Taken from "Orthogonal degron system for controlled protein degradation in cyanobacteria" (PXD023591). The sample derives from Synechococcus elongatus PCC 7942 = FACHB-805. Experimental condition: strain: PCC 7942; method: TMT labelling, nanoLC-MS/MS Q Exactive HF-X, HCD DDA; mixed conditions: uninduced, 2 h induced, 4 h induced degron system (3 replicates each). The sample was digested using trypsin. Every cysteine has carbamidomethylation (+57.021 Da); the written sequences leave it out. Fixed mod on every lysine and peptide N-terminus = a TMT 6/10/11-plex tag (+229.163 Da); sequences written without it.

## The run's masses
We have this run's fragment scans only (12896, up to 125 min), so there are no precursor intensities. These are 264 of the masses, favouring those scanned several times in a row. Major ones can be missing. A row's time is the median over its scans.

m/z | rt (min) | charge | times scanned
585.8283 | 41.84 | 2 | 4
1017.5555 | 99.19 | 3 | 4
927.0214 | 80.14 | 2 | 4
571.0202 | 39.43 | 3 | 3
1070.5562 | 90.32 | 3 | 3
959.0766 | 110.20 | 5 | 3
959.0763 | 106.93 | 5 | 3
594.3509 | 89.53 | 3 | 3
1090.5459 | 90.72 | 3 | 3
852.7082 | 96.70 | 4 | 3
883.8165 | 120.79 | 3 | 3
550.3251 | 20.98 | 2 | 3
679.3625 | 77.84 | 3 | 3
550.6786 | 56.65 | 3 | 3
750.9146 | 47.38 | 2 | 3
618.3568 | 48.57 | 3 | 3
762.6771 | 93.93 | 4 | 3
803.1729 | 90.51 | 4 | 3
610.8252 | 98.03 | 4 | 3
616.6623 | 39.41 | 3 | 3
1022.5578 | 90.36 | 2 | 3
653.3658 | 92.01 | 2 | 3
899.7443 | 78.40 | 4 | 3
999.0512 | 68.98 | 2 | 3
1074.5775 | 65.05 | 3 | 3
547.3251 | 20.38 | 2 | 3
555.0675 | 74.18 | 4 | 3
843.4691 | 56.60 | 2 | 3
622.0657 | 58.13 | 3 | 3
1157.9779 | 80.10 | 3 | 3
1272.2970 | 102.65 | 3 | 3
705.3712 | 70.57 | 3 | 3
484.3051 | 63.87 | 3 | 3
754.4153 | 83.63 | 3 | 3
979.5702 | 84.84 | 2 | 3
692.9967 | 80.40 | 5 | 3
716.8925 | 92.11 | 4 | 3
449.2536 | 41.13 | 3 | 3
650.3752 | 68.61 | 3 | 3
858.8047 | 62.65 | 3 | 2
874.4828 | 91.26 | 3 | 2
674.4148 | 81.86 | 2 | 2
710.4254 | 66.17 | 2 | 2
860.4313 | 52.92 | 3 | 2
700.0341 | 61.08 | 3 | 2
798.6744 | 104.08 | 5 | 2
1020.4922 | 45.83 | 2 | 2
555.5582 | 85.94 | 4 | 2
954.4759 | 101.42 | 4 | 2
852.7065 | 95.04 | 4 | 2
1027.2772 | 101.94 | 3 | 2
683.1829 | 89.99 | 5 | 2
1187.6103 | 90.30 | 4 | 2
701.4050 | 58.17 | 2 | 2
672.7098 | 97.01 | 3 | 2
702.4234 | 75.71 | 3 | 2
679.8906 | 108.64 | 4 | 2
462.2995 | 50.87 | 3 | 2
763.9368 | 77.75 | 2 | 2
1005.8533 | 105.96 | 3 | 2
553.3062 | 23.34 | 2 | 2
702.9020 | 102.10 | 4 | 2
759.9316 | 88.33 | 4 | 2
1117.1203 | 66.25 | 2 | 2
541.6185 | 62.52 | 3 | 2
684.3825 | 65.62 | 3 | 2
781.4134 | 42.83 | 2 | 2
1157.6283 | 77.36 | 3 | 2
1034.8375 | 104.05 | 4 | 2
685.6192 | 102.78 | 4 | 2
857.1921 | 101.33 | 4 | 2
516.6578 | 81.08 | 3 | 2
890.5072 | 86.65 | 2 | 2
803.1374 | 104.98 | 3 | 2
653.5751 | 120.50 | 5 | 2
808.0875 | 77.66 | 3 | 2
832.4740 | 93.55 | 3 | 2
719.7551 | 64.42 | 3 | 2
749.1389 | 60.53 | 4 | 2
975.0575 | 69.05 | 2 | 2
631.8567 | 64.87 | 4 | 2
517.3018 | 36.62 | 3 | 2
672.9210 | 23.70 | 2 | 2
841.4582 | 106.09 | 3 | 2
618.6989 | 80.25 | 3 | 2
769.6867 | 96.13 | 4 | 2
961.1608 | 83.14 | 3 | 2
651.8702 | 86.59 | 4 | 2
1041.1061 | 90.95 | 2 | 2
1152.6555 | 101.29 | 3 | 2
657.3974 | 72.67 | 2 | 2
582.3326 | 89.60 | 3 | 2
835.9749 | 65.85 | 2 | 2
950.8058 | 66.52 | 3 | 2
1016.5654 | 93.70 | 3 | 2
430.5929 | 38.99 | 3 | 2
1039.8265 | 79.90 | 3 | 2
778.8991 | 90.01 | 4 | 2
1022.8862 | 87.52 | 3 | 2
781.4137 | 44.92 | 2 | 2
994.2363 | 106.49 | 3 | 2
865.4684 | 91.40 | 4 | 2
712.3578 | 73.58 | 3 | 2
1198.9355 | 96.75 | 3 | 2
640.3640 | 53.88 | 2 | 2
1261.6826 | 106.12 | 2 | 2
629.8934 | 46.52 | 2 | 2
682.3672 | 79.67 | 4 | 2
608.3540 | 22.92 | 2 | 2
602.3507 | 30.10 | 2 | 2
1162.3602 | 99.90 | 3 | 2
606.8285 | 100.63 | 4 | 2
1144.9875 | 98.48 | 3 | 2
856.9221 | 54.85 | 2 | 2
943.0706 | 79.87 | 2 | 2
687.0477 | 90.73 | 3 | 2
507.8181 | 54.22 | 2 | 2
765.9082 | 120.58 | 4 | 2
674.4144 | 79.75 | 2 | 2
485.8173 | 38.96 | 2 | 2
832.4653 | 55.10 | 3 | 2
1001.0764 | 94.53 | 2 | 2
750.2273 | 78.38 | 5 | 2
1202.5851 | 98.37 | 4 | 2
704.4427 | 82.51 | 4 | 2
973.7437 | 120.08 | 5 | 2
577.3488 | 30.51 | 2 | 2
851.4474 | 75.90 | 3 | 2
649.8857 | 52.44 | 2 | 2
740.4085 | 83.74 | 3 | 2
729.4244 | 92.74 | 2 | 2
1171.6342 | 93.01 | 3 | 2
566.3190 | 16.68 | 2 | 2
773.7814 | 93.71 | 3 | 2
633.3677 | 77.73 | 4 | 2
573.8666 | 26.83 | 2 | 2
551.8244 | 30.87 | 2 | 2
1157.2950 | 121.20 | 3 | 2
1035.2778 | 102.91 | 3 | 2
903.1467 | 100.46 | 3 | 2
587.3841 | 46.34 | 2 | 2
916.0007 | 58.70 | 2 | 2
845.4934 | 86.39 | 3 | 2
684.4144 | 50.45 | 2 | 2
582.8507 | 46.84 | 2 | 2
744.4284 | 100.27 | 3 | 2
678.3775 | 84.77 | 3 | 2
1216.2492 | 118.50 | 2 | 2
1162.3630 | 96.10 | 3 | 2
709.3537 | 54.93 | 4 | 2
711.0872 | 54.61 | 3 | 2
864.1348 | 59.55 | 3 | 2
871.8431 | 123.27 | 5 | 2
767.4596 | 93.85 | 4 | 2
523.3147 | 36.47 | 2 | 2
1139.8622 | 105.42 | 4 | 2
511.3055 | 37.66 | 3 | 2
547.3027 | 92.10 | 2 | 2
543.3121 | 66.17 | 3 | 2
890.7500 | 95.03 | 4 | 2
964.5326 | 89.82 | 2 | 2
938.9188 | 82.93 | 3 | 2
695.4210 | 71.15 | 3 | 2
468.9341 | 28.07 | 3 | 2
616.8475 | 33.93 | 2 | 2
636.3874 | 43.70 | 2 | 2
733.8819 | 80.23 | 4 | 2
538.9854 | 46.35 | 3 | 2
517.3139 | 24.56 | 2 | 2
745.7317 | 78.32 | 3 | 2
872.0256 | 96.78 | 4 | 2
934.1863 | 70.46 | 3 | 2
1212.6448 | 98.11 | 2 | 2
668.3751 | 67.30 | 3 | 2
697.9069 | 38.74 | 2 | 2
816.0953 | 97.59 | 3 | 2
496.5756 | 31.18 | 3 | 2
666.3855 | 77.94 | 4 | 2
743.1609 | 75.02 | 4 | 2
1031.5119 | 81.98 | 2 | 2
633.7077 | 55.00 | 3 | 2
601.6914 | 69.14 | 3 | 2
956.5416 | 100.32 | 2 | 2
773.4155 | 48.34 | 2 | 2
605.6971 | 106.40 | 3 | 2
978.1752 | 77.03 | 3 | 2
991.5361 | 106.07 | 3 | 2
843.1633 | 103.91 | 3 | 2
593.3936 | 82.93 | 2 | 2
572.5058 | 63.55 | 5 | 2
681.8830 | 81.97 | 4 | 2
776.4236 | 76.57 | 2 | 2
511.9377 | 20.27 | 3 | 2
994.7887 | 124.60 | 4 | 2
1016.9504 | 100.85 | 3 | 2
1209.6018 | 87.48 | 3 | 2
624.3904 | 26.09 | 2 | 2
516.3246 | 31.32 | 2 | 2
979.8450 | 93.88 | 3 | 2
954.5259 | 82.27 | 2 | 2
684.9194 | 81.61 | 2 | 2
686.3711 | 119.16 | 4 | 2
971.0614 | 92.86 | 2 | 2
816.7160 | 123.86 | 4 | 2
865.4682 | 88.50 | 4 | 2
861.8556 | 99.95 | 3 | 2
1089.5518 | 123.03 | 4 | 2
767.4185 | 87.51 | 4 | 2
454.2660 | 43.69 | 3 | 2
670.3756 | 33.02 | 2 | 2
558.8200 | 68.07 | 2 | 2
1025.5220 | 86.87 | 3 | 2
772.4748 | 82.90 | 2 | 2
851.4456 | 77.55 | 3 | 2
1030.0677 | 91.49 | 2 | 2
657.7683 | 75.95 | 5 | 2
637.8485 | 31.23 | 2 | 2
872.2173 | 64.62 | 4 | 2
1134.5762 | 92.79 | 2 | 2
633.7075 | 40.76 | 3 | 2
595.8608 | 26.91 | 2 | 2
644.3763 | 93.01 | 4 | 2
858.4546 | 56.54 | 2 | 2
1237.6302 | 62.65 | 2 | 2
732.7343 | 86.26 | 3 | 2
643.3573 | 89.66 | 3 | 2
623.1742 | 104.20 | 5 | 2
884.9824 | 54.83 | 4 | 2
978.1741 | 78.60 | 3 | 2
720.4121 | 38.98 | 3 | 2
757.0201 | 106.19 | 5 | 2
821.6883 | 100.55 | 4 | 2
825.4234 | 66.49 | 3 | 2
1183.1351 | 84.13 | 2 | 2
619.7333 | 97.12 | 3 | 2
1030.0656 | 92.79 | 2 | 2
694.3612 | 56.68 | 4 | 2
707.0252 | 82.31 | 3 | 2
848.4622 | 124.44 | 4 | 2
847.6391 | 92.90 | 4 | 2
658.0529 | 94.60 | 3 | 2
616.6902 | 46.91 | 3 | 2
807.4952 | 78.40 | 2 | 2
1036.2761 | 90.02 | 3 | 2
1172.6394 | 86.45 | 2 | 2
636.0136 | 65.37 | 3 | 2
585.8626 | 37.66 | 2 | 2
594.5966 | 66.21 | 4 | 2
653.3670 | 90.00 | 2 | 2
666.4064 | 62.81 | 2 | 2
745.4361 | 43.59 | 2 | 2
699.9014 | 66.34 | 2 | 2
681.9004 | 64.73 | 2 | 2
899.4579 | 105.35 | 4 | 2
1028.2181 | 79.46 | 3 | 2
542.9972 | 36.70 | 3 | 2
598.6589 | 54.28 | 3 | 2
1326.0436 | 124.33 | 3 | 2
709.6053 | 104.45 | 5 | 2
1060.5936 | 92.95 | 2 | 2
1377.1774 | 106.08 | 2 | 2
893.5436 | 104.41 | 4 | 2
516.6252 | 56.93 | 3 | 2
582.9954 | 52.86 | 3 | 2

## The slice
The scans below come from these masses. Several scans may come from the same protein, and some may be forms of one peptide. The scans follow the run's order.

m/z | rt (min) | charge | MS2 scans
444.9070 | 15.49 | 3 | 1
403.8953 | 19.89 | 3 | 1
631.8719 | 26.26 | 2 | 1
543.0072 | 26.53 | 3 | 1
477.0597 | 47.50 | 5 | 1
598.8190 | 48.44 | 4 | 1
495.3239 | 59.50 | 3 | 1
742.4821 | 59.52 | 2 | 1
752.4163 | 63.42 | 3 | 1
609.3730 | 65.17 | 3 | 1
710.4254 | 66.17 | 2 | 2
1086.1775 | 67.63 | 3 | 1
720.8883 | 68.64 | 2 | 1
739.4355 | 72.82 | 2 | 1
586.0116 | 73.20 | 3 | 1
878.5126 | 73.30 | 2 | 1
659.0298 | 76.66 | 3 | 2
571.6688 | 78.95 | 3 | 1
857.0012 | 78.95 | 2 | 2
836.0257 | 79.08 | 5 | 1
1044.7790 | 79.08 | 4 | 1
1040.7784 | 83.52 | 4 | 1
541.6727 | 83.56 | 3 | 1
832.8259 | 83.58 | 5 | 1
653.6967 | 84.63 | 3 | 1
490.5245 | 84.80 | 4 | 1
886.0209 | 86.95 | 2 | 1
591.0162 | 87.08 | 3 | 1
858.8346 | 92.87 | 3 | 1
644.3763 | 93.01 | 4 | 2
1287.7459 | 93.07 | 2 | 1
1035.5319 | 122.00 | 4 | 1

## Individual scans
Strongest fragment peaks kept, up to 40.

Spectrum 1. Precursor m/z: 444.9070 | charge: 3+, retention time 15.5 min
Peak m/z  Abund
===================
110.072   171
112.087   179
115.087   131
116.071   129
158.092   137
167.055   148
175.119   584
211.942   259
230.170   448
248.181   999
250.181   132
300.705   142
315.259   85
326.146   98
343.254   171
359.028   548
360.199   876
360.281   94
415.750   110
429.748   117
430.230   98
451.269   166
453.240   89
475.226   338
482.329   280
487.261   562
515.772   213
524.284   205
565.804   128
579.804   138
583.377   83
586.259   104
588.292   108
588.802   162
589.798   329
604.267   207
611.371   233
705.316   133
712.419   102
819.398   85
Identified fragments: 175.119 = y1, 360.199 = y3, 475.226 = y4, 604.267 = y5, 705.316 = y6, 343.254 = b1, 250.181 = b2^2, 429.748 = b5^2, 487.261 = b6^2, 515.772 = b7^2, 579.804 = b8^2, 158.092 = y1-NH3, 586.259 = y5-H2O, 482.329 = b2-NH3, 611.371 = b3-NH3, 712.419 = b4-NH3, 315.259 = a1, 112.087 = imm(R-NH3), 230.170 = whole tag
Best candidate: IRETEDGQR (firm, 99%)

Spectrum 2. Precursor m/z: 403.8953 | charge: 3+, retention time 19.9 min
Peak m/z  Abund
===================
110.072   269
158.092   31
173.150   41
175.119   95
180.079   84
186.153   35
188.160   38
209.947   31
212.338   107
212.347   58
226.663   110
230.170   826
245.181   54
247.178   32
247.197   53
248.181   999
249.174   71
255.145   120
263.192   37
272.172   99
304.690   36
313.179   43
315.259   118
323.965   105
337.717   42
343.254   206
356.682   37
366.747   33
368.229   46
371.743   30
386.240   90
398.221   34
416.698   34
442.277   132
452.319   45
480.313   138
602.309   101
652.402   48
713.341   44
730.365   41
Identified fragments: 175.119 = y1, 272.172 = y2, 442.277 = y4, 602.309 = y5, 730.365 = y6, 343.254 = b1, 480.313 = b2, 304.690 = b3^2, 158.092 = y1-NH3, 255.145 = y2-NH3, 368.229 = y3-NH3, 713.341 = y6-NH3, 315.259 = a1, 452.319 = a2, 398.221 = prec-NH3^3, 110.072 = imm(H), 230.170 = whole tag
Best candidate: IHQCGLPR (firm, 99%)

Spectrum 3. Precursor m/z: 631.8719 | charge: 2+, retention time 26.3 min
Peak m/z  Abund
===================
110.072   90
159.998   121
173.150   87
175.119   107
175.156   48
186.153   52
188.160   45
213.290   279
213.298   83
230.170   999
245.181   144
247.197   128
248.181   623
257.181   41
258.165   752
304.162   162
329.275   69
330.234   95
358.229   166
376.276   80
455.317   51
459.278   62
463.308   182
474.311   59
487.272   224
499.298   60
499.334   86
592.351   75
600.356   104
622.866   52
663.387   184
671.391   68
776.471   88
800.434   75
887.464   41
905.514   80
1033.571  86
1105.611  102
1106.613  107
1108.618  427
Identified fragments: 376.276 = y1, 463.308 = y2, 592.351 = y3, 663.387 = y4, 776.471 = y5, 905.514 = y6, 358.229 = b1, 487.272 = b2, 600.356 = b3, 671.391 = b4, 800.434 = b5, 887.464 = b6, 330.234 = a1, 459.278 = a2, 622.866 = prec-H2O^2, 230.170 = whole tag
Best candidate: QEIAESK (firm, 99%)

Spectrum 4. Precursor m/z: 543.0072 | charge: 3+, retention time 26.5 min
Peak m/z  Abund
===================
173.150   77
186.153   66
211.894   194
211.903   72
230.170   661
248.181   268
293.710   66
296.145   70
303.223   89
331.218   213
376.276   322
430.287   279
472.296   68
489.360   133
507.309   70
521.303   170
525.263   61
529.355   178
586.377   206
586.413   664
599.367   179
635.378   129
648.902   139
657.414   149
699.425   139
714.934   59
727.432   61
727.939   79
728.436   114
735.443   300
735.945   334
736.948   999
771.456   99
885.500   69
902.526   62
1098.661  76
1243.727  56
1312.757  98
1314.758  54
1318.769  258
Identified fragments: 376.276 = y1, 489.360 = y2, 586.413 = y3, 293.710 = y3^2, 1098.661 = y8, 599.367 = y9^2, 648.902 = y10^2, 331.218 = b1, 430.287 = b2, 529.355 = b3, 586.377 = b4, 657.414 = b5, 771.456 = b6, 885.500 = b7, 521.303 = b8^2, 303.223 = a1, 230.170 = whole tag
Best candidate: TVVGANNRPLK (firm, 99%)

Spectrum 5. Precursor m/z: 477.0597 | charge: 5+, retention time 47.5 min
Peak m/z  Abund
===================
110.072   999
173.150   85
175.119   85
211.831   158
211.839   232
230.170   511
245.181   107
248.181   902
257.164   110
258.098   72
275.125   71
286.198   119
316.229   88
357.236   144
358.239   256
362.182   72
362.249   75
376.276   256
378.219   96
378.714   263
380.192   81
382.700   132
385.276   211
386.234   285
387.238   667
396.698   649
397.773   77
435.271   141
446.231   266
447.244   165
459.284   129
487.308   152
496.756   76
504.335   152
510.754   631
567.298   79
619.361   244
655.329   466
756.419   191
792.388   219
Identified fragments: 376.276 = y1, 504.335 = y2, 619.361 = y3, 756.419 = y4, 378.714 = y4^2, 447.244 = y5^2, 655.329 = b3, 792.388 = b4, 396.698 = b4^2, 446.231 = b5^2, 510.754 = b6^2, 567.298 = b7^2, 487.308 = y2-NH3, 275.125 = internal HH, 362.182 = internal ELH-H2O, 380.192 = internal ELH, 110.072 = imm(H), 230.170 = whole tag
Best candidate: FYDHVEILELHHDQK (firm, 99%)

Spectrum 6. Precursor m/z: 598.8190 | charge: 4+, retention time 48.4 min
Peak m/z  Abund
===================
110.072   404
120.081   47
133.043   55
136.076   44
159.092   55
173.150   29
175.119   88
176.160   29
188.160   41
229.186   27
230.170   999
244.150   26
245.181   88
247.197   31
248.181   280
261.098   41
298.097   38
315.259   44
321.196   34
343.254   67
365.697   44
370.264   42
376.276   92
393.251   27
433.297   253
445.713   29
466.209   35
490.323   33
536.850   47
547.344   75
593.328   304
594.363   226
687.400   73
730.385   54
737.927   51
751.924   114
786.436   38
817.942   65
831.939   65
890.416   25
Identified fragments: 376.276 = y1, 433.297 = y2, 593.328 = y3, 730.385 = y4, 365.697 = y4^2, 890.416 = y5, 445.713 = y5^2, 343.254 = b1, 490.323 = b2, 547.344 = b3, 536.850 = b6^2, 594.363 = b7^2, 687.400 = b8^2, 751.924 = b9^2, 831.939 = b10^2, 315.259 = a1, 298.097 = internal CH, 110.072 = imm(H), 120.081 = imm(F), 133.043 = imm(C(cam)), 159.092 = imm(W), 230.170 = whole tag
Best candidate: IFGPAKDWECHCGK (firm, 99%)

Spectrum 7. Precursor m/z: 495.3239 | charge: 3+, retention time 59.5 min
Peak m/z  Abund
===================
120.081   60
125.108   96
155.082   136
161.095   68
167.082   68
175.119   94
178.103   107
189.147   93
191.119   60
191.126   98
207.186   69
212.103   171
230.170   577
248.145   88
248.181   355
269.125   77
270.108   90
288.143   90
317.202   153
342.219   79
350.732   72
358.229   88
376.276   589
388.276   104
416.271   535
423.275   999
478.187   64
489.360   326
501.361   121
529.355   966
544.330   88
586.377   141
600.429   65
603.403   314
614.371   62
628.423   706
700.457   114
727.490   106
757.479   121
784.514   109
Identified fragments: 376.276 = y1, 489.360 = y2, 603.403 = y3, 700.457 = y4, 350.732 = y4^2, 757.479 = y5, 317.202 = b1, 416.271 = b2, 529.355 = b3, 628.423 = b4, 727.490 = b5, 784.514 = b6, 586.377 = y3-NH3, 342.219 = y4-NH3^2, 388.276 = a2, 501.361 = a3, 600.429 = a4, 155.082 = internal GP, 212.103 = internal PN, 269.125 = internal GPN, 230.170 = whole tag
Best candidate: SVIVVGPNLK (firm, 99%)

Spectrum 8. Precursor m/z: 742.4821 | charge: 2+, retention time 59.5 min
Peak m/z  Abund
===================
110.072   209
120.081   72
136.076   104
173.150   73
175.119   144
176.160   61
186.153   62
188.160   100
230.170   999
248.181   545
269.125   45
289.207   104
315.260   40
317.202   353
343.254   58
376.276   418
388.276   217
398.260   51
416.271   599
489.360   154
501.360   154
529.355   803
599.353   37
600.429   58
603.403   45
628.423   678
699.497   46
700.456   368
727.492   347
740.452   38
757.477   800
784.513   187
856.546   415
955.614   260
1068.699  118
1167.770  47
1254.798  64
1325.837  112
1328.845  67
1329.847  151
The same neutral mass as scan 7, at another charge and at about the same time. Recurring here: that scan's b4, b5, b6, y1, y2, y3, y4 and y5.
Identified fragments: 376.276 = y1, 489.360 = y2, 603.403 = y3, 700.456 = y4, 757.477 = y5, 856.546 = y6, 955.614 = y7, 1068.699 = y8, 1167.770 = y9, 317.202 = b1, 416.271 = b2, 529.355 = b3, 628.423 = b4, 727.492 = b5, 784.513 = b6, 740.452 = y5-NH3, 398.260 = b2-H2O, 289.207 = a1, 388.276 = a2, 501.360 = a3, 600.429 = a4, 699.497 = a5, 269.125 = internal GPN, 230.170 = whole tag
Best candidate: SVIVVGPNLK (firm, 99%)

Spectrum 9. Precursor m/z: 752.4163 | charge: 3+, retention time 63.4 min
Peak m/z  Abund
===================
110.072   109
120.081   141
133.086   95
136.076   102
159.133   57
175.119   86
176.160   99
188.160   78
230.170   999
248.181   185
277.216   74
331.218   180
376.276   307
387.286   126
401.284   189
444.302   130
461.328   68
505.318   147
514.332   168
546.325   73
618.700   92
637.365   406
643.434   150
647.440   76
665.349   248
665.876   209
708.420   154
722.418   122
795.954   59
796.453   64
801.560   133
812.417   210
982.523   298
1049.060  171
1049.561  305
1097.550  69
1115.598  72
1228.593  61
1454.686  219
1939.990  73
Identified fragments: 376.276 = y1, 505.318 = y2, 665.349 = y3, 812.417 = y4, 982.523 = y6, 1097.550 = y7, 1228.593 = y8, 1454.686 = y10, 331.218 = b1, 444.302 = b2, 801.560 = b3, 401.284 = b3^2, 514.332 = b5^2, 637.365 = b7^2, 665.876 = b8^2, 722.418 = b9^2, 795.954 = b10^2, 120.081 = imm(F), 230.170 = whole tag, 796.453 = b10^2 13C
Best candidate: TLKPEMDGLFCEK (firm, 99%)

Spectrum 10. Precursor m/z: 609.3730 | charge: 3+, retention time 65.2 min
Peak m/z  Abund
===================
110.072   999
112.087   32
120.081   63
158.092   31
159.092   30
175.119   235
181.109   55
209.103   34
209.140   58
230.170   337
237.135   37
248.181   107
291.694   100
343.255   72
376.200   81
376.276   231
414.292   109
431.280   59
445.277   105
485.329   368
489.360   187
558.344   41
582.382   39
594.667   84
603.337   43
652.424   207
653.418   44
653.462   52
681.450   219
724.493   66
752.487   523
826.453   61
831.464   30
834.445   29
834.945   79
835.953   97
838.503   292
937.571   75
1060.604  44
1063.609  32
Identified fragments: 376.276 = y1, 489.360 = y2, 652.424 = y3, 838.503 = y4, 937.571 = y5, 343.255 = b1, 414.292 = b2, 485.329 = b3, 582.382 = b4, 681.450 = b5, 752.487 = b6, 445.277 = b7^2, 724.493 = a6, 181.109 = internal AH-CO, 209.103 = internal AH, 209.140 = internal HV-CO, 237.135 = internal HV, 110.072 = imm(H), 159.092 = imm(W), 230.170 = whole tag
Best candidate: LAAPVAHVWYLK (firm, 99%)

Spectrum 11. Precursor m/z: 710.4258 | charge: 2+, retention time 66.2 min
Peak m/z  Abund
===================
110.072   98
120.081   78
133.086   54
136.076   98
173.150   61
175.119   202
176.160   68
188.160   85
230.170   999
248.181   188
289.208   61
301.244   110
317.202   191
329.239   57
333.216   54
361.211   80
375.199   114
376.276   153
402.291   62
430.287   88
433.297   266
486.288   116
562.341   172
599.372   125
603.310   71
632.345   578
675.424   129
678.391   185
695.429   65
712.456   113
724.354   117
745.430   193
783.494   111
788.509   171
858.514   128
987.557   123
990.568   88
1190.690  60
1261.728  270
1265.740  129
Identified fragments: 376.276 = y1, 433.297 = y2, 562.341 = y3, 675.424 = y4, 788.509 = y5, 990.568 = y7, 317.202 = b1, 430.287 = b2, 632.345 = b4, 745.430 = b5, 858.514 = b6, 987.557 = b7, 289.208 = a1, 402.291 = a2, 230.170 = whole tag
Best candidate: SLSDIIEGK (firm, 99%)

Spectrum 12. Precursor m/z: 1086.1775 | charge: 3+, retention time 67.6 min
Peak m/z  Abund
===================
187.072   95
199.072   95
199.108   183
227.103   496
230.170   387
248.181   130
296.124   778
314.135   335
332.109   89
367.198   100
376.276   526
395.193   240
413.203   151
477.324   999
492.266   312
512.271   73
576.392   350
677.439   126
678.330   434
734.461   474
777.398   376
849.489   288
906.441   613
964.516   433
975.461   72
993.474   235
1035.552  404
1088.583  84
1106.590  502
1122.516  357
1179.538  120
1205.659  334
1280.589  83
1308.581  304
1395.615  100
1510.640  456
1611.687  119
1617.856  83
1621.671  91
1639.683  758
Identified fragments: 376.276 = y1, 477.324 = y2, 576.392 = y3, 677.439 = y4, 734.461 = y5, 849.489 = y6, 964.516 = y7, 1035.552 = y8, 1106.590 = y9, 1205.659 = y10, 1617.856 = y14, 492.266 = b2, 678.330 = b4, 777.398 = b5, 906.441 = b6, 993.474 = b7, 1122.516 = b8, 1179.538 = b9, 1308.581 = b10, 1395.615 = b11, 1510.640 = b12, 1639.683 = b13, 1088.583 = y9-H2O, 975.461 = b7-H2O, 1621.671 = b13-H2O, 1280.589 = a10, 1611.687 = a13, 187.072 = internal GE, 199.108 = internal EP-CO, 227.103 = internal EP, 296.124 = internal PES-H2O, 314.135 = internal PES, 332.109 = internal ESD, 413.203 = internal PESV, 512.271 = internal PESVV, 230.170 = whole tag
Best candidate: FDGEVESEGESDEPESVVAADDGTVTK (firm, 99%)

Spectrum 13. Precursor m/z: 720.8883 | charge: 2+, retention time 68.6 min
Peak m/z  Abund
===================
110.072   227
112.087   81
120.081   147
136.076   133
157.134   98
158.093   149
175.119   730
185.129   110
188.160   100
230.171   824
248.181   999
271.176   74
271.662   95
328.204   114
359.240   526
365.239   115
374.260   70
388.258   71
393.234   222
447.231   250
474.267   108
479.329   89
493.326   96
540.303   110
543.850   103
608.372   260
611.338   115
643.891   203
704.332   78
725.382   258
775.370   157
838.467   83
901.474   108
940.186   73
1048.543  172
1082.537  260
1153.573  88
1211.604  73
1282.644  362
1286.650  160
Identified fragments: 175.119 = y1, 359.240 = y3, 474.267 = y4, 901.474 = y8, 1048.543 = y9, 393.234 = b1, 540.303 = b2, 611.338 = b3, 725.382 = b4, 838.467 = b5, 1082.537 = b7, 1153.573 = b8, 158.093 = y1-NH3, 271.176 = y2-NH3, 365.239 = a1, 157.134 = internal AI-CO, 185.129 = internal AI, 112.087 = imm(R-NH3), 120.081 = imm(F), 136.076 = imm(Y), 230.171 = whole tag
Best candidate: YFANLEDAIR (firm, 99%)

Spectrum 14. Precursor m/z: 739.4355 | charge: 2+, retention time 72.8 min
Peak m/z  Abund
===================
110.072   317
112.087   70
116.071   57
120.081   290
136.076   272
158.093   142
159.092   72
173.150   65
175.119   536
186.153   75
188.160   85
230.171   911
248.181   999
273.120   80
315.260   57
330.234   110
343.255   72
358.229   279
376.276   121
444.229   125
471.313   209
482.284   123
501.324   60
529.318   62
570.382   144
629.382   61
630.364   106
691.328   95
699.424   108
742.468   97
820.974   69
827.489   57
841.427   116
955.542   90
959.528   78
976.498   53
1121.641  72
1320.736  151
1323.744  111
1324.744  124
Identified fragments: 175.119 = y1, 358.229 = b1, 471.313 = b2, 629.382 = b4, 742.468 = b5, 158.093 = y1-NH3, 273.120 = y2-NH3, 330.234 = a1, 112.087 = imm(R-NH3), 136.076 = imm(Y), 230.171 = whole tag
Best candidate: QLTGLIYGLDR (firm, 99%)

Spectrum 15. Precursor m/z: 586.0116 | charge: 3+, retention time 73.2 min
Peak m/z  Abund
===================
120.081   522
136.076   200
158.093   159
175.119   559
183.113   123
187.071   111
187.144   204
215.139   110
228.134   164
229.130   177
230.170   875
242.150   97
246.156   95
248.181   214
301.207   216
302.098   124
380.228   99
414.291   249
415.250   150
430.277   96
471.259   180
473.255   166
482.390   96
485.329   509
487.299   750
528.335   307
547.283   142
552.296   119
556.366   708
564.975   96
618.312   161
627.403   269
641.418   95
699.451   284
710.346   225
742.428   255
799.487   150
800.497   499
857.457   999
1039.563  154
Identified fragments: 175.119 = y1, 246.156 = y2, 430.277 = y4, 487.299 = y5, 699.451 = y7, 800.497 = y8, 301.207 = b1, 414.291 = b2, 485.329 = b3, 556.366 = b4, 627.403 = b5, 742.428 = b6, 857.457 = b7, 158.093 = y1-NH3, 229.130 = y2-NH3, 1039.563 = b9-H2O, 187.071 = internal AD, 187.144 = internal TL-CO, 215.139 = internal TL, 228.134 = internal VGA, 242.150 = internal GAI, 302.098 = internal ADD, 230.170 = whole tag
Best candidate: AIAAADDVTLVGAIAR (firm, 99%)
Probable co-eluting peptide: QGILTGFVYAETAR [z=3] - 415.250 = b2, 528.335 = b3, 547.283 = y5, 641.418 = b4, 710.346 = y6, 799.487 = b6

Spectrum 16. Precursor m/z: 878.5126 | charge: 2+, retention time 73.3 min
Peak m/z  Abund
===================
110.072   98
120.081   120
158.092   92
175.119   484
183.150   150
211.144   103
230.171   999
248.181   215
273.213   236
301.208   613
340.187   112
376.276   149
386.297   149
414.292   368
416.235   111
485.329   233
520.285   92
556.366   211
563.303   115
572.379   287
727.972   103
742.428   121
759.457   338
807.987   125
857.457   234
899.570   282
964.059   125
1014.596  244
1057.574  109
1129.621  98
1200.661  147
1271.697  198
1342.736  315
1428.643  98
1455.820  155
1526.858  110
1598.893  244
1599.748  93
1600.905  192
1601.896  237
Same neutral mass as scan 15, at another charge and at about the same time. The peaks in common include scan 15's b1, b2, b3, b4, b6, b7 and y1.
Identified fragments: 175.119 = y1, 899.570 = y9, 1014.596 = y10, 1129.621 = y11, 1200.661 = y12, 1271.697 = y13, 1342.736 = y14, 1455.820 = y15, 301.208 = b1, 414.292 = b2, 485.329 = b3, 556.366 = b4, 742.428 = b6, 857.457 = b7, 1057.574 = b9, 158.092 = y1-NH3, 273.213 = a1, 386.297 = a2, 230.171 = whole tag
Best candidate: AIAAADDVTLVGAIAR (firm, 99%)

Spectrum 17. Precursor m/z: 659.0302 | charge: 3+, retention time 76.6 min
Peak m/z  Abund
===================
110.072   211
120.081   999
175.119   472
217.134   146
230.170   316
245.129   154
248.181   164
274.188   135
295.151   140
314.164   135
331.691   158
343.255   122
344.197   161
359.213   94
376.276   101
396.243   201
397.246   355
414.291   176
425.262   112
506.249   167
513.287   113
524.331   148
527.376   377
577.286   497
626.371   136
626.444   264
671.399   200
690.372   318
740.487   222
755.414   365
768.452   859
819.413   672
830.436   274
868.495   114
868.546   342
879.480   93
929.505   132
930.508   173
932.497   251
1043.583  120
Identified fragments: 175.119 = y1, 425.262 = y3, 524.331 = y4, 671.399 = y5, 768.452 = y6, 1043.583 = y8, 359.213 = b1, 506.249 = b2, 577.286 = b3, 690.372 = b4, 819.413 = b5, 932.497 = b6, 295.151 = y2-NH3, 879.480 = y7-NH3, 513.287 = b3-CH4SO, 626.371 = b4-CH4SO, 755.414 = b5-CH4SO, 868.495 = b6-CH4SO, 217.134 = internal PF-CO, 245.129 = internal PF, 344.197 = internal PFV, 110.072 = imm(H), 120.081 = imm(F), 230.170 = whole tag
Best candidate: EM(ox)AIELFQPFVIHR (firm, 99%)

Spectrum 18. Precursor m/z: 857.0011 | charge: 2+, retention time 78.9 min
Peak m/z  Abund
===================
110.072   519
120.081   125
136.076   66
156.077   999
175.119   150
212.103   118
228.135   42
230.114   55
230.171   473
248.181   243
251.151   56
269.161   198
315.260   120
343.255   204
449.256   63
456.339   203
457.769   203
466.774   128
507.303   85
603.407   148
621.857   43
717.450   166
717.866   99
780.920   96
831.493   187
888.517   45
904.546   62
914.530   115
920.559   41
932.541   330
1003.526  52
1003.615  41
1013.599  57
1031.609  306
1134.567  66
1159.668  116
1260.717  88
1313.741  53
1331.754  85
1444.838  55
Identified fragments: 156.077 = y1, 269.161 = y2, 343.255 = b1, 456.339 = b2, 603.407 = b3, 717.450 = b4, 831.493 = b5, 932.541 = b6, 1031.609 = b7, 1159.668 = b8, 1260.717 = b9, 1331.754 = b10, 1444.838 = b11, 251.151 = y2-H2O, 914.530 = b6-H2O, 1013.599 = b7-H2O, 1313.741 = b10-H2O, 315.260 = a1, 904.546 = a6, 1003.615 = a7, 212.103 = internal QT-H2O, 228.135 = internal VQ, 230.114 = internal QT, 110.072 = imm(H), 120.081 = imm(F), 230.171 = whole tag
Best candidate: ILFNNTVQTALIH (firm, 99%)

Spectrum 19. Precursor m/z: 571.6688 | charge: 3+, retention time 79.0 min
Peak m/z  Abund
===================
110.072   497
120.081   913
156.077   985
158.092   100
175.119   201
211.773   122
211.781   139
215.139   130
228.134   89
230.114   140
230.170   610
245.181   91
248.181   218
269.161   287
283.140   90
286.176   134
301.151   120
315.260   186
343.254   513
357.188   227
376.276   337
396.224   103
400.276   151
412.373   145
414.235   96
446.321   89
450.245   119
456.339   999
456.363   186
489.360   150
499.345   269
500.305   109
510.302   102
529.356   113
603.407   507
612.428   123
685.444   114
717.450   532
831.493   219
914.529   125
Same neutral mass as scan 18, at another charge and at about the same time. Recurring here: that scan's b1, b2, b3, b4, b5, y1 and y2.
Identified fragments: 156.077 = y1, 269.161 = y2, 343.254 = b1, 456.339 = b2, 603.407 = b3, 717.450 = b4, 831.493 = b5, 914.529 = b6-H2O, 315.260 = a1, 228.134 = internal VQ, 230.114 = internal QT, 283.140 = internal QTA-H2O, 286.176 = internal TAL, 301.151 = internal QTA, 414.235 = internal QTAL, 110.072 = imm(H), 120.081 = imm(F), 230.170 = whole tag
Best candidate: ILFNNTVQTALIH (firm, 99%)

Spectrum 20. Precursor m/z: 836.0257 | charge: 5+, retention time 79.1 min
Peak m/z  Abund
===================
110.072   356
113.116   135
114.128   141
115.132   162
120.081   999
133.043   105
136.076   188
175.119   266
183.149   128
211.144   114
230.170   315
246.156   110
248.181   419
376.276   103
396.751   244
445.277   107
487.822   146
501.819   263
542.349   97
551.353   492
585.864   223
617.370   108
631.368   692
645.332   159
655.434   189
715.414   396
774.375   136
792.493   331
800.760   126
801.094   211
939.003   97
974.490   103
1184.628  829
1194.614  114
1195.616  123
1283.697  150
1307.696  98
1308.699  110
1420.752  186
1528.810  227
Identified fragments: 175.119 = y1, 246.156 = y2, 645.332 = y6, 774.375 = y7, 974.490 = y9, 1184.628 = y11, 1283.697 = y12, 1420.752 = y13, 542.349 = b3, 655.434 = b4, 792.493 = b5, 396.751 = b5^2, 445.277 = b6^2, 501.819 = b7^2, 551.353 = b8^2, 631.368 = b9^2, 715.414 = b11^2, 939.003 = b15^2, 183.149 = internal PL-CO, 211.144 = internal PL, 110.072 = imm(H), 120.081 = imm(F), 133.043 = imm(C(cam)), 230.170 = whole tag
Best candidate: AIQLHPLVCPAFNADFDGDQM(ox)AVHVPLSIEAQAEAR (good, 90%)

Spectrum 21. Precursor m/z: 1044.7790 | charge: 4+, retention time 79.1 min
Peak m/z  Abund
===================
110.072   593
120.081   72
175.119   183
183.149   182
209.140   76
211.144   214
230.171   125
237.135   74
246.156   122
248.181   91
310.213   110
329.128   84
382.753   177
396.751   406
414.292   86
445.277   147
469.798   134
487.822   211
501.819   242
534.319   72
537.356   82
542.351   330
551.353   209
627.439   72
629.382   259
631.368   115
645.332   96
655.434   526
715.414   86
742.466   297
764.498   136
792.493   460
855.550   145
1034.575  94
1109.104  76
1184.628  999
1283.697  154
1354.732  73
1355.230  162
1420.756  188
The same neutral mass as scan 20, at another charge and at about the same time. Recurring here: that scan's b9^2, b11^2, y1, y2, y6, y11, y12 and y13.
Identified fragments: 175.119 = y1, 246.156 = y2, 645.332 = y6, 1184.628 = y11, 1283.697 = y12, 1420.756 = y13, 414.292 = b2, 542.351 = b3, 655.434 = b4, 792.493 = b5, 396.751 = b5^2, 445.277 = b6^2, 501.819 = b7^2, 551.353 = b8^2, 631.368 = b9^2, 715.414 = b11^2, 627.439 = a4, 764.498 = a5, 183.149 = internal PL-CO, 209.140 = internal VH-CO, 211.144 = internal PL, 237.135 = internal VH, 310.213 = internal PLV, 329.128 = internal CPA, 110.072 = imm(H), 120.081 = imm(F), 230.171 = whole tag
Best candidate: AIQLHPLVCPAFNADFDGDQM(ox)AVHVPLSIEAQAEAR (good, 90%)

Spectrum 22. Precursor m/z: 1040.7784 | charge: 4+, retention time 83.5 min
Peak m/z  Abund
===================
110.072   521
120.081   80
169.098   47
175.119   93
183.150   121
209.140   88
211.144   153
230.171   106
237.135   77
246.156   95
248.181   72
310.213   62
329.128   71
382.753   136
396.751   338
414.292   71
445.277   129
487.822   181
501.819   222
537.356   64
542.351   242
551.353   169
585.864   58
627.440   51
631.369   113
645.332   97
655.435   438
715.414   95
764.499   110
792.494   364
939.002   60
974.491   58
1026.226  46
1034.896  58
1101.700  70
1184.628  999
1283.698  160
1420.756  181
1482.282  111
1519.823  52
Compared with scan 21, the neutral mass is about 16.00 Da lighter. Recurring here: that scan's b9^2, b11^2, y1, y2, y6, y11, y12 and y13.
Identified fragments: 175.119 = y1, 246.156 = y2, 645.332 = y6, 974.491 = y9, 1184.628 = y11, 1283.698 = y12, 1420.756 = y13, 1519.823 = y14, 414.292 = b2, 542.351 = b3, 655.435 = b4, 792.494 = b5, 396.751 = b5^2, 445.277 = b6^2, 501.819 = b7^2, 1101.700 = b8, 551.353 = b8^2, 631.369 = b9^2, 715.414 = b11^2, 939.002 = b15^2, 627.440 = a4, 764.499 = a5, 169.098 = internal PA, 183.150 = internal PL-CO, 209.140 = internal VH-CO, 211.144 = internal PL, 237.135 = internal VH, 310.213 = internal PLV, 329.128 = internal CPA, 110.072 = imm(H), 120.081 = imm(F), 230.171 = whole tag
Best candidate: AIQLHPLVCPAFNADFDGDQMAVHVPLSIEAQAEAR (firm, 99%)

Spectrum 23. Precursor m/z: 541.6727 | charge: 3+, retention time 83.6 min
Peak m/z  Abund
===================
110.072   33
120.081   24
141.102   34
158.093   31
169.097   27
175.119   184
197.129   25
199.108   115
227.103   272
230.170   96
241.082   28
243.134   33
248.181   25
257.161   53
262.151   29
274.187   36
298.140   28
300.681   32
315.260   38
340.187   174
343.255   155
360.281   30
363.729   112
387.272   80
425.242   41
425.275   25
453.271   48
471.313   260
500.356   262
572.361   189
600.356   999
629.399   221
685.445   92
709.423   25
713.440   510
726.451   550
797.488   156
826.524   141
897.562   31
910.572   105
Identified fragments: 175.119 = y1, 274.187 = y2, 387.272 = y3, 500.356 = y4, 629.399 = y5, 726.451 = y6, 363.729 = y6^2, 797.488 = y7, 910.572 = y8, 343.255 = b1, 471.313 = b2, 600.356 = b3, 713.440 = b4, 826.524 = b5, 897.562 = b6, 158.093 = y1-NH3, 257.161 = y2-NH3, 709.423 = y6-NH3, 315.260 = a1, 572.361 = a3, 685.445 = a4, 141.102 = internal AP-CO, 169.097 = internal AP, 199.108 = internal PE-CO, 227.103 = internal PE, 243.134 = internal EI, 298.140 = internal APE, 340.187 = internal PEI, 453.271 = internal PEII, 230.170 = whole tag
Best candidate: LQEILAPEIIVR (firm, 99%)

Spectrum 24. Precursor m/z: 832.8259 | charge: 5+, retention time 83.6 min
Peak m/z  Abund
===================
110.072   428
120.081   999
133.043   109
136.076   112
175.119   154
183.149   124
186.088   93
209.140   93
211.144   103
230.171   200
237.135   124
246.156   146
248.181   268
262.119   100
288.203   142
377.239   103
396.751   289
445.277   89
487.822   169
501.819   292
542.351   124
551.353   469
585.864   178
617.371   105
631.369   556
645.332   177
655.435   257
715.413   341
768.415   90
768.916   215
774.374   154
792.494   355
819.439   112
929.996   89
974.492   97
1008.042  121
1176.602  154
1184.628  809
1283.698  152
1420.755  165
Same neutral mass as scan 22, in a different charge state and at about the same time. The peaks in common include scan 22's b11^2, y1, y2, y6, y9, y11, y12 and y13.
Identified fragments: 175.119 = y1, 246.156 = y2, 645.332 = y6, 774.374 = y7, 974.492 = y9, 1184.628 = y11, 1283.698 = y12, 1420.755 = y13, 542.351 = b3, 655.435 = b4, 792.494 = b5, 396.751 = b5^2, 445.277 = b6^2, 501.819 = b7^2, 551.353 = b8^2, 631.369 = b9^2, 715.413 = b11^2, 929.996 = b15-H2O^2, 183.149 = internal PL-CO, 186.088 = internal NA, 209.140 = internal VH-CO, 211.144 = internal PL, 237.135 = internal VH, 262.119 = internal FN, 110.072 = imm(H), 120.081 = imm(F), 133.043 = imm(C(cam)), 230.171 = whole tag
Best candidate: AIQLHPLVCPAFNADFDGDQMAVHVPLSIEAQAEAR (good, 90%)

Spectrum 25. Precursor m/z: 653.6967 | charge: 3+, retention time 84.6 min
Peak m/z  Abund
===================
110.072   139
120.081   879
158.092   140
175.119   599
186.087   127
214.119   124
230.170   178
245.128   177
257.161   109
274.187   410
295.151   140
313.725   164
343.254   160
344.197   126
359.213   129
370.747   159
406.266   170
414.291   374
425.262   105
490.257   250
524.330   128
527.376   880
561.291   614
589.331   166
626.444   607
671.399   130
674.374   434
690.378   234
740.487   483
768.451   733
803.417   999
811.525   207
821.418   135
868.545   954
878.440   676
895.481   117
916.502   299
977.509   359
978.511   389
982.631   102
Against scan 17, the neutral mass is about 16.00 Da lighter. The peaks in common include scan 17's b1, y1, y3, y4, y5 and y6. Moved by the same mass: scan 17's b2 to 490.257, b3 to 561.291, b4 to 674.374, b5 to 803.417, b6 to 916.502.
Identified fragments: 175.119 = y1, 425.262 = y3, 524.330 = y4, 671.399 = y5, 768.451 = y6, 359.213 = b1, 490.257 = b2, 561.291 = b3, 674.374 = b4, 803.417 = b5, 916.502 = b6, 158.092 = y1-NH3, 295.151 = y2-NH3, 245.128 = internal PF, 344.197 = internal PFV, 110.072 = imm(H), 120.081 = imm(F), 230.170 = whole tag
Best candidate: EMAIELFQPFVIHR (firm, 99%)
Probable co-eluting peptide: IALVNAGIVGMTVSEVR [z=3] - 274.187 = y2, 414.291 = b2, 527.376 = b3, 589.331 = y5, 626.444 = b4, 690.378 = y6, 740.487 = b5, 811.525 = b6, 821.418 = y7, 868.545 = b7, 878.440 = y8, 977.509 = y9

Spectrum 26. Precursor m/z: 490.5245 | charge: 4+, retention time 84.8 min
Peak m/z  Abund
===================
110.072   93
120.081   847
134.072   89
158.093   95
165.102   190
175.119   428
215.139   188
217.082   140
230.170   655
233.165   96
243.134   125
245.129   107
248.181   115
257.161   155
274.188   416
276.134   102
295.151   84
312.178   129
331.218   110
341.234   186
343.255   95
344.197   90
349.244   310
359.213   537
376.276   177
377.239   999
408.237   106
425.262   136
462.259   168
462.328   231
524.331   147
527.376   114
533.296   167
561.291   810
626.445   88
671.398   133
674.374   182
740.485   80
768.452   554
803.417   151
The same neutral mass as scan 25, at another charge and at about the same time. Shared peaks include that scan's b3, b4, b5, y1, y3, y4, y5 and y6.
Identified fragments: 175.119 = y1, 312.178 = y2, 425.262 = y3, 524.331 = y4, 671.398 = y5, 768.452 = y6, 359.213 = b1, 561.291 = b3, 674.374 = b4, 803.417 = b5, 158.093 = y1-NH3, 295.151 = y2-NH3, 408.237 = y3-NH3, 331.218 = a1, 462.259 = a2, 533.296 = a3, 215.139 = internal IE-CO, 243.134 = internal IE, 245.129 = internal PF, 276.134 = internal FQ, 344.197 = internal PFV, 110.072 = imm(H), 120.081 = imm(F), 230.170 = whole tag
Best candidate: EMAIELFQPFVIHR (firm, 99%)

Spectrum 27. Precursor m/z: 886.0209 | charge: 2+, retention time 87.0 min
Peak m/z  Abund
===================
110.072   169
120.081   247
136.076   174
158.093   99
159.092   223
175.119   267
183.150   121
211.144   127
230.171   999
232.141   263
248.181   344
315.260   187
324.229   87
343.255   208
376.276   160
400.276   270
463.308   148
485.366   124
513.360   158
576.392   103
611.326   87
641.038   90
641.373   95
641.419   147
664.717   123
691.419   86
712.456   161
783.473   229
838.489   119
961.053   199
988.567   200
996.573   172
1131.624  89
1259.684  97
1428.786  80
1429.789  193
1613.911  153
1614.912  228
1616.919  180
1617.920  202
Identified fragments: 175.119 = y1, 232.141 = y2, 783.473 = y7, 1428.786 = y13, 343.255 = b1, 400.276 = b2, 513.360 = b3, 641.419 = b4, 712.456 = b5, 988.567 = b7, 158.093 = y1-NH3, 315.260 = a1, 485.366 = a3, 324.229 = internal PIL, 120.081 = imm(F), 230.171 = whole tag
Best candidate: LGIQAFEPILVEGR (firm, 99%)

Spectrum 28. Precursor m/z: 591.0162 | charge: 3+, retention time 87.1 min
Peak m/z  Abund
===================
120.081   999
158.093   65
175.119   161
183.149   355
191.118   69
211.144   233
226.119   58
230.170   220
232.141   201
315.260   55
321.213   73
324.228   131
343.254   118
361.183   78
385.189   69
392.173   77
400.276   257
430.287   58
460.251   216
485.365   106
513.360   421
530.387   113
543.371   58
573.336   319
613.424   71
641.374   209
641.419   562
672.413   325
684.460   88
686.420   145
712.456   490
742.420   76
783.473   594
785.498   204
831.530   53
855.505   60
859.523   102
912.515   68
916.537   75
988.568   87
Same neutral mass as scan 27, in a different charge state and at about the same time. Recurring here: that scan's b2, b3, b4, b5, b7, y1, y2 and y7.
Identified fragments: 175.119 = y1, 232.141 = y2, 361.183 = y3, 460.251 = y4, 573.336 = y5, 686.420 = y6, 783.473 = y7, 912.515 = y8, 343.254 = b1, 400.276 = b2, 513.360 = b3, 641.419 = b4, 712.456 = b5, 859.523 = b6, 988.568 = b7, 158.093 = y1-NH3, 315.260 = a1, 485.365 = a3, 613.424 = a4, 684.460 = a5, 831.530 = a6, 183.149 = internal PI-CO, 211.144 = internal PI, 324.228 = internal PIL, 120.081 = imm(F), 230.170 = whole tag
Best candidate: LGIQAFEPILVEGR (firm, 99%)

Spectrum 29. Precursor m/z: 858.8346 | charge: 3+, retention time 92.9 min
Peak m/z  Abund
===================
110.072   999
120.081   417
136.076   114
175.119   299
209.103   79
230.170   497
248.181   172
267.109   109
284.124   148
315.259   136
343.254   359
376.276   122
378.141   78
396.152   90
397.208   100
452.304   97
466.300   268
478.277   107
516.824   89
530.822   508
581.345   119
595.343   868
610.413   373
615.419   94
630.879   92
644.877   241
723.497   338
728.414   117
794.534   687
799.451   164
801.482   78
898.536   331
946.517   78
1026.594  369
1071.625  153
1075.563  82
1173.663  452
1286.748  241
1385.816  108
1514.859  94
Identified fragments: 175.119 = y1, 615.419 = y5, 801.482 = y7, 898.536 = y8, 1026.594 = y10, 1173.663 = y11, 1286.748 = y12, 1385.816 = y13, 1514.859 = y14, 343.254 = b1, 610.413 = b4, 723.497 = b5, 794.534 = b6, 466.300 = b7^2, 530.822 = b8^2, 595.343 = b9^2, 644.877 = b10^2, 315.259 = a1, 209.103 = internal AH, 267.109 = internal HE, 284.124 = internal PGE, 378.141 = internal HEE-H2O, 396.152 = internal HEE, 397.208 = internal PGEI, 110.072 = imm(H), 120.081 = imm(F), 230.170 = whole tag
Best candidate: LPGLIAHEEVIFGAPGEILTLR (firm, 99%)

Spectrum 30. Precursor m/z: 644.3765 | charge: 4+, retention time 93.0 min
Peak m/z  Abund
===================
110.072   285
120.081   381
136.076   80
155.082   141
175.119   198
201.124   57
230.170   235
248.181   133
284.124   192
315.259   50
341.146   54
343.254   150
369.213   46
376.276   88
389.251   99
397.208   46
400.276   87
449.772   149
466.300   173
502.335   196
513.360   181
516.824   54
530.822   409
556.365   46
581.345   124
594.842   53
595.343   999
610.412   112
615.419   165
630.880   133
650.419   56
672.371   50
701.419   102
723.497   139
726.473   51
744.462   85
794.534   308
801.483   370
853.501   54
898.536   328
Same neutral mass as scan 29, at another charge and at about the same time. Shared peaks include scan 29's b6, b7^2, b8^2, b9^2, y1, y5, y7 and y8.
Identified fragments: 175.119 = y1, 389.251 = y3, 502.335 = y4, 615.419 = y5, 744.462 = y6, 801.483 = y7, 898.536 = y8, 449.772 = y8^2, 343.254 = b1, 610.412 = b4, 723.497 = b5, 794.534 = b6, 466.300 = b7^2, 530.822 = b8^2, 595.343 = b9^2, 701.419 = b11^2, 315.259 = a1, 155.082 = internal PG, 284.124 = internal PGE, 397.208 = internal PGEI, 110.072 = imm(H), 120.081 = imm(F), 230.170 = whole tag
Best candidate: LPGLIAHEEVIFGAPGEILTLR (firm, 98%)

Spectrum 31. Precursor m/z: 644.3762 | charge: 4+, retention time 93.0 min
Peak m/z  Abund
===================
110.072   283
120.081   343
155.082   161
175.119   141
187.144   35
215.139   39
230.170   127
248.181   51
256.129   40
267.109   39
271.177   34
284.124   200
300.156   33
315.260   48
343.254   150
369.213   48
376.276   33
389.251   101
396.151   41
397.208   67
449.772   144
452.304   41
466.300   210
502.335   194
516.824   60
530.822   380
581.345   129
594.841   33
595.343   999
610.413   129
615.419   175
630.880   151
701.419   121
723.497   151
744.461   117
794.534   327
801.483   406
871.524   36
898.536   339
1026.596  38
Same precursor as scan 30 and at about the same time. Recurring here: scan 30's y1, y3, y4, y5, y6, y7, y8 and y8^2.
Identified fragments: 175.119 = y1, 389.251 = y3, 502.335 = y4, 615.419 = y5, 744.461 = y6, 801.483 = y7, 898.536 = y8, 449.772 = y8^2, 1026.596 = y10, 343.254 = b1, 610.413 = b4, 723.497 = b5, 794.534 = b6, 466.300 = b7^2, 530.822 = b8^2, 595.343 = b9^2, 701.419 = b11^2, 271.177 = y2-NH3, 315.260 = a1, 155.082 = internal PG, 187.144 = internal LT-CO, 215.139 = internal LT, 267.109 = internal HE, 284.124 = internal PGE, 300.156 = internal GEI, 396.151 = internal HEE, 397.208 = internal PGEI, 110.072 = imm(H), 120.081 = imm(F), 230.170 = whole tag
Best candidate: LPGLIAHEEVIFGAPGEILTLR (firm, 99%)

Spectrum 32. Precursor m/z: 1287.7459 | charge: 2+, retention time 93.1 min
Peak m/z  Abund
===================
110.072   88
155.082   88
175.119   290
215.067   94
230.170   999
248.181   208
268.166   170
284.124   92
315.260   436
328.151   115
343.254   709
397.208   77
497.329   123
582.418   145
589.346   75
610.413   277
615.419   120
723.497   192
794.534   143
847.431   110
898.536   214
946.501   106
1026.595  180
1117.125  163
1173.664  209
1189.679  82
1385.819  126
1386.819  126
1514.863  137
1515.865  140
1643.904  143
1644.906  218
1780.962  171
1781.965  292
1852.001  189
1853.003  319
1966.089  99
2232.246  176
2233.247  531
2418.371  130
Same neutral mass as scan 30, at another charge and at about the same time. The peaks in common include scan 30's b1, b4, b5, b6, y1, y5 and y8.
Identified fragments: 175.119 = y1, 615.419 = y5, 898.536 = y8, 1026.595 = y10, 1173.664 = y11, 1385.819 = y13, 1514.863 = y14, 1643.904 = y15, 1780.962 = y16, 1852.001 = y17, 2232.246 = y21, 343.254 = b1, 497.329 = b3, 610.413 = b4, 723.497 = b5, 794.534 = b6, 1189.679 = b9, 315.260 = a1, 582.418 = a4, 155.082 = internal PG, 268.166 = internal PGL, 284.124 = internal PGE, 397.208 = internal PGEI, 589.346 = internal PGLIAH, 110.072 = imm(H), 230.170 = whole tag, 1386.819 = y13 13C, 1515.865 = y14 13C, 1644.906 = y15 13C, 1781.965 = y16 13C, 1853.003 = y17 13C
Best candidate: LPGLIAHEEVIFGAPGEILTLR (firm, 99%)

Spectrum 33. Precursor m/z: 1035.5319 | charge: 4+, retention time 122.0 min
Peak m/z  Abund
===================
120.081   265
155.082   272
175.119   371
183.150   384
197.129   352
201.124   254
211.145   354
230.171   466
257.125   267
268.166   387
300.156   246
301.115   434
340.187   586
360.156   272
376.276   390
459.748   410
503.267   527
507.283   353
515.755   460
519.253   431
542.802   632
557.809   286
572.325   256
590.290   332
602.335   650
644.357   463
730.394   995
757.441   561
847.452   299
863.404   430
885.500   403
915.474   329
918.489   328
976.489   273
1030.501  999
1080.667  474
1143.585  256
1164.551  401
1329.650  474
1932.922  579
Identified fragments: 175.119 = y1, 519.253 = y4, 590.290 = y5, 863.404 = y7, 976.489 = y8, 1164.551 = y10, 1932.922 = y17, 503.267 = b3, 602.335 = b4, 730.394 = b5, 915.474 = b7, 1030.501 = b8, 1143.585 = b9, 1329.650 = b11, 155.082 = internal GP, 183.150 = internal PL-CO, 197.129 = internal VP, 201.124 = internal VT, 211.145 = internal PL, 268.166 = internal LGP, 300.156 = internal IGE, 301.115 = internal GQD, 340.187 = internal PLE, 230.171 = whole tag
Best candidate: SADVQGQDIGEIVGLGPLEVPVTNDLEGMLCLASQER (good, 90%)

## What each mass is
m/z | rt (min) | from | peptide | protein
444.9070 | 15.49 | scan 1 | IRETEDGQR | rpoC1
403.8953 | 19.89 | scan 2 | IHQCGLPR | rpoC1
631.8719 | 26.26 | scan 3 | QEIAESK | rpoC1
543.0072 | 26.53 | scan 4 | TVVGANNRPLK | rpoC1
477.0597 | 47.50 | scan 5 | FYDHVEILELHHDQK | dapB
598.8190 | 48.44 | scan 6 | IFGPAKDWECHCGK | rpoC1
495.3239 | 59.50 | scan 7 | SVIVVGPNLK | rpoC1
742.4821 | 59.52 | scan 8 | SVIVVGPNLK | rpoC1
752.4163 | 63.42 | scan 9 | TLKPEMDGLFCEK | rpoC1
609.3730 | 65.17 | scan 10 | LAAPVAHVWYLK | rpoC1
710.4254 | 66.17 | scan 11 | SLSDIIEGK | rpoC1
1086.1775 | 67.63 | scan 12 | FDGEVESEGESDEPESVVAADDGTVTK | rpoC1
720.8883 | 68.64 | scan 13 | YFANLEDAIR | rpoC1
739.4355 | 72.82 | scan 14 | QLTGLIYGLDR | dapB
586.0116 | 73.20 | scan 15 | AIAAADDVTLVGAIAR | dapB
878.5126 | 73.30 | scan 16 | AIAAADDVTLVGAIAR | dapB
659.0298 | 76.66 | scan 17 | EM(ox)AIELFQPFVIHR | rpoC1
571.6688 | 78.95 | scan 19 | ILFNNTVQTALIH | rpoC1
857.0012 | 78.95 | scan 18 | ILFNNTVQTALIH | rpoC1
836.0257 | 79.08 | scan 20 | AIQLHPLVCPAFNADFDGDQM(ox)AVHVPLSIEAQAEAR | rpoC1
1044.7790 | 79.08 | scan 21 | AIQLHPLVCPAFNADFDGDQM(ox)AVHVPLSIEAQAEAR | rpoC1
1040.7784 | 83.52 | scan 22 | AIQLHPLVCPAFNADFDGDQMAVHVPLSIEAQAEAR | rpoC1
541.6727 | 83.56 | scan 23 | LQEILAPEIIVR | rpoC1
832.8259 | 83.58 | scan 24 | AIQLHPLVCPAFNADFDGDQMAVHVPLSIEAQAEAR | rpoC1
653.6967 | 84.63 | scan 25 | EMAIELFQPFVIHR | rpoC1
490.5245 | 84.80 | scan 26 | EMAIELFQPFVIHR | rpoC1
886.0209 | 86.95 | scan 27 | LGIQAFEPILVEGR | rpoC1
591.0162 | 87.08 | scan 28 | LGIQAFEPILVEGR | rpoC1
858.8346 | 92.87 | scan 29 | LPGLIAHEEVIFGAPGEILTLR | dapB
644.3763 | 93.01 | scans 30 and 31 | LPGLIAHEEVIFGAPGEILTLR | dapB
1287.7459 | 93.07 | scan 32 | LPGLIAHEEVIFGAPGEILTLR | dapB
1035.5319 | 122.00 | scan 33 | SADVQGQDIGEIVGLGPLEVPVTNDLEGMLCLASQER | dapB

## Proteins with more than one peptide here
- Scans 1, 2, 3, 4, 6, 7, 8, 9, 10, 11, 12, 13, 17, 18, 19, 20, 21, 22, 23, 24, 25, 26, 27 and 28: 16 peptides of DNA-directed RNA polymerase subunit gamma (rpoC1, P42079). These scans cover residues 48-74, 107-118, 210-216, 288-299, 321-340, 359-390, 438-487, 533-542, 559-585, 592-600 and 612-624 of its 624 residues.
- Scans 5, 14, 15, 16, 29, 30, 31, 32 and 33: 5 peptides of 4-hydroxy-tetrahydrodipicolinate reductase (dapB, Q31LA3). These scans cover residues 23-75, 152-166, 218-239 and 261-271 of its 273 residues.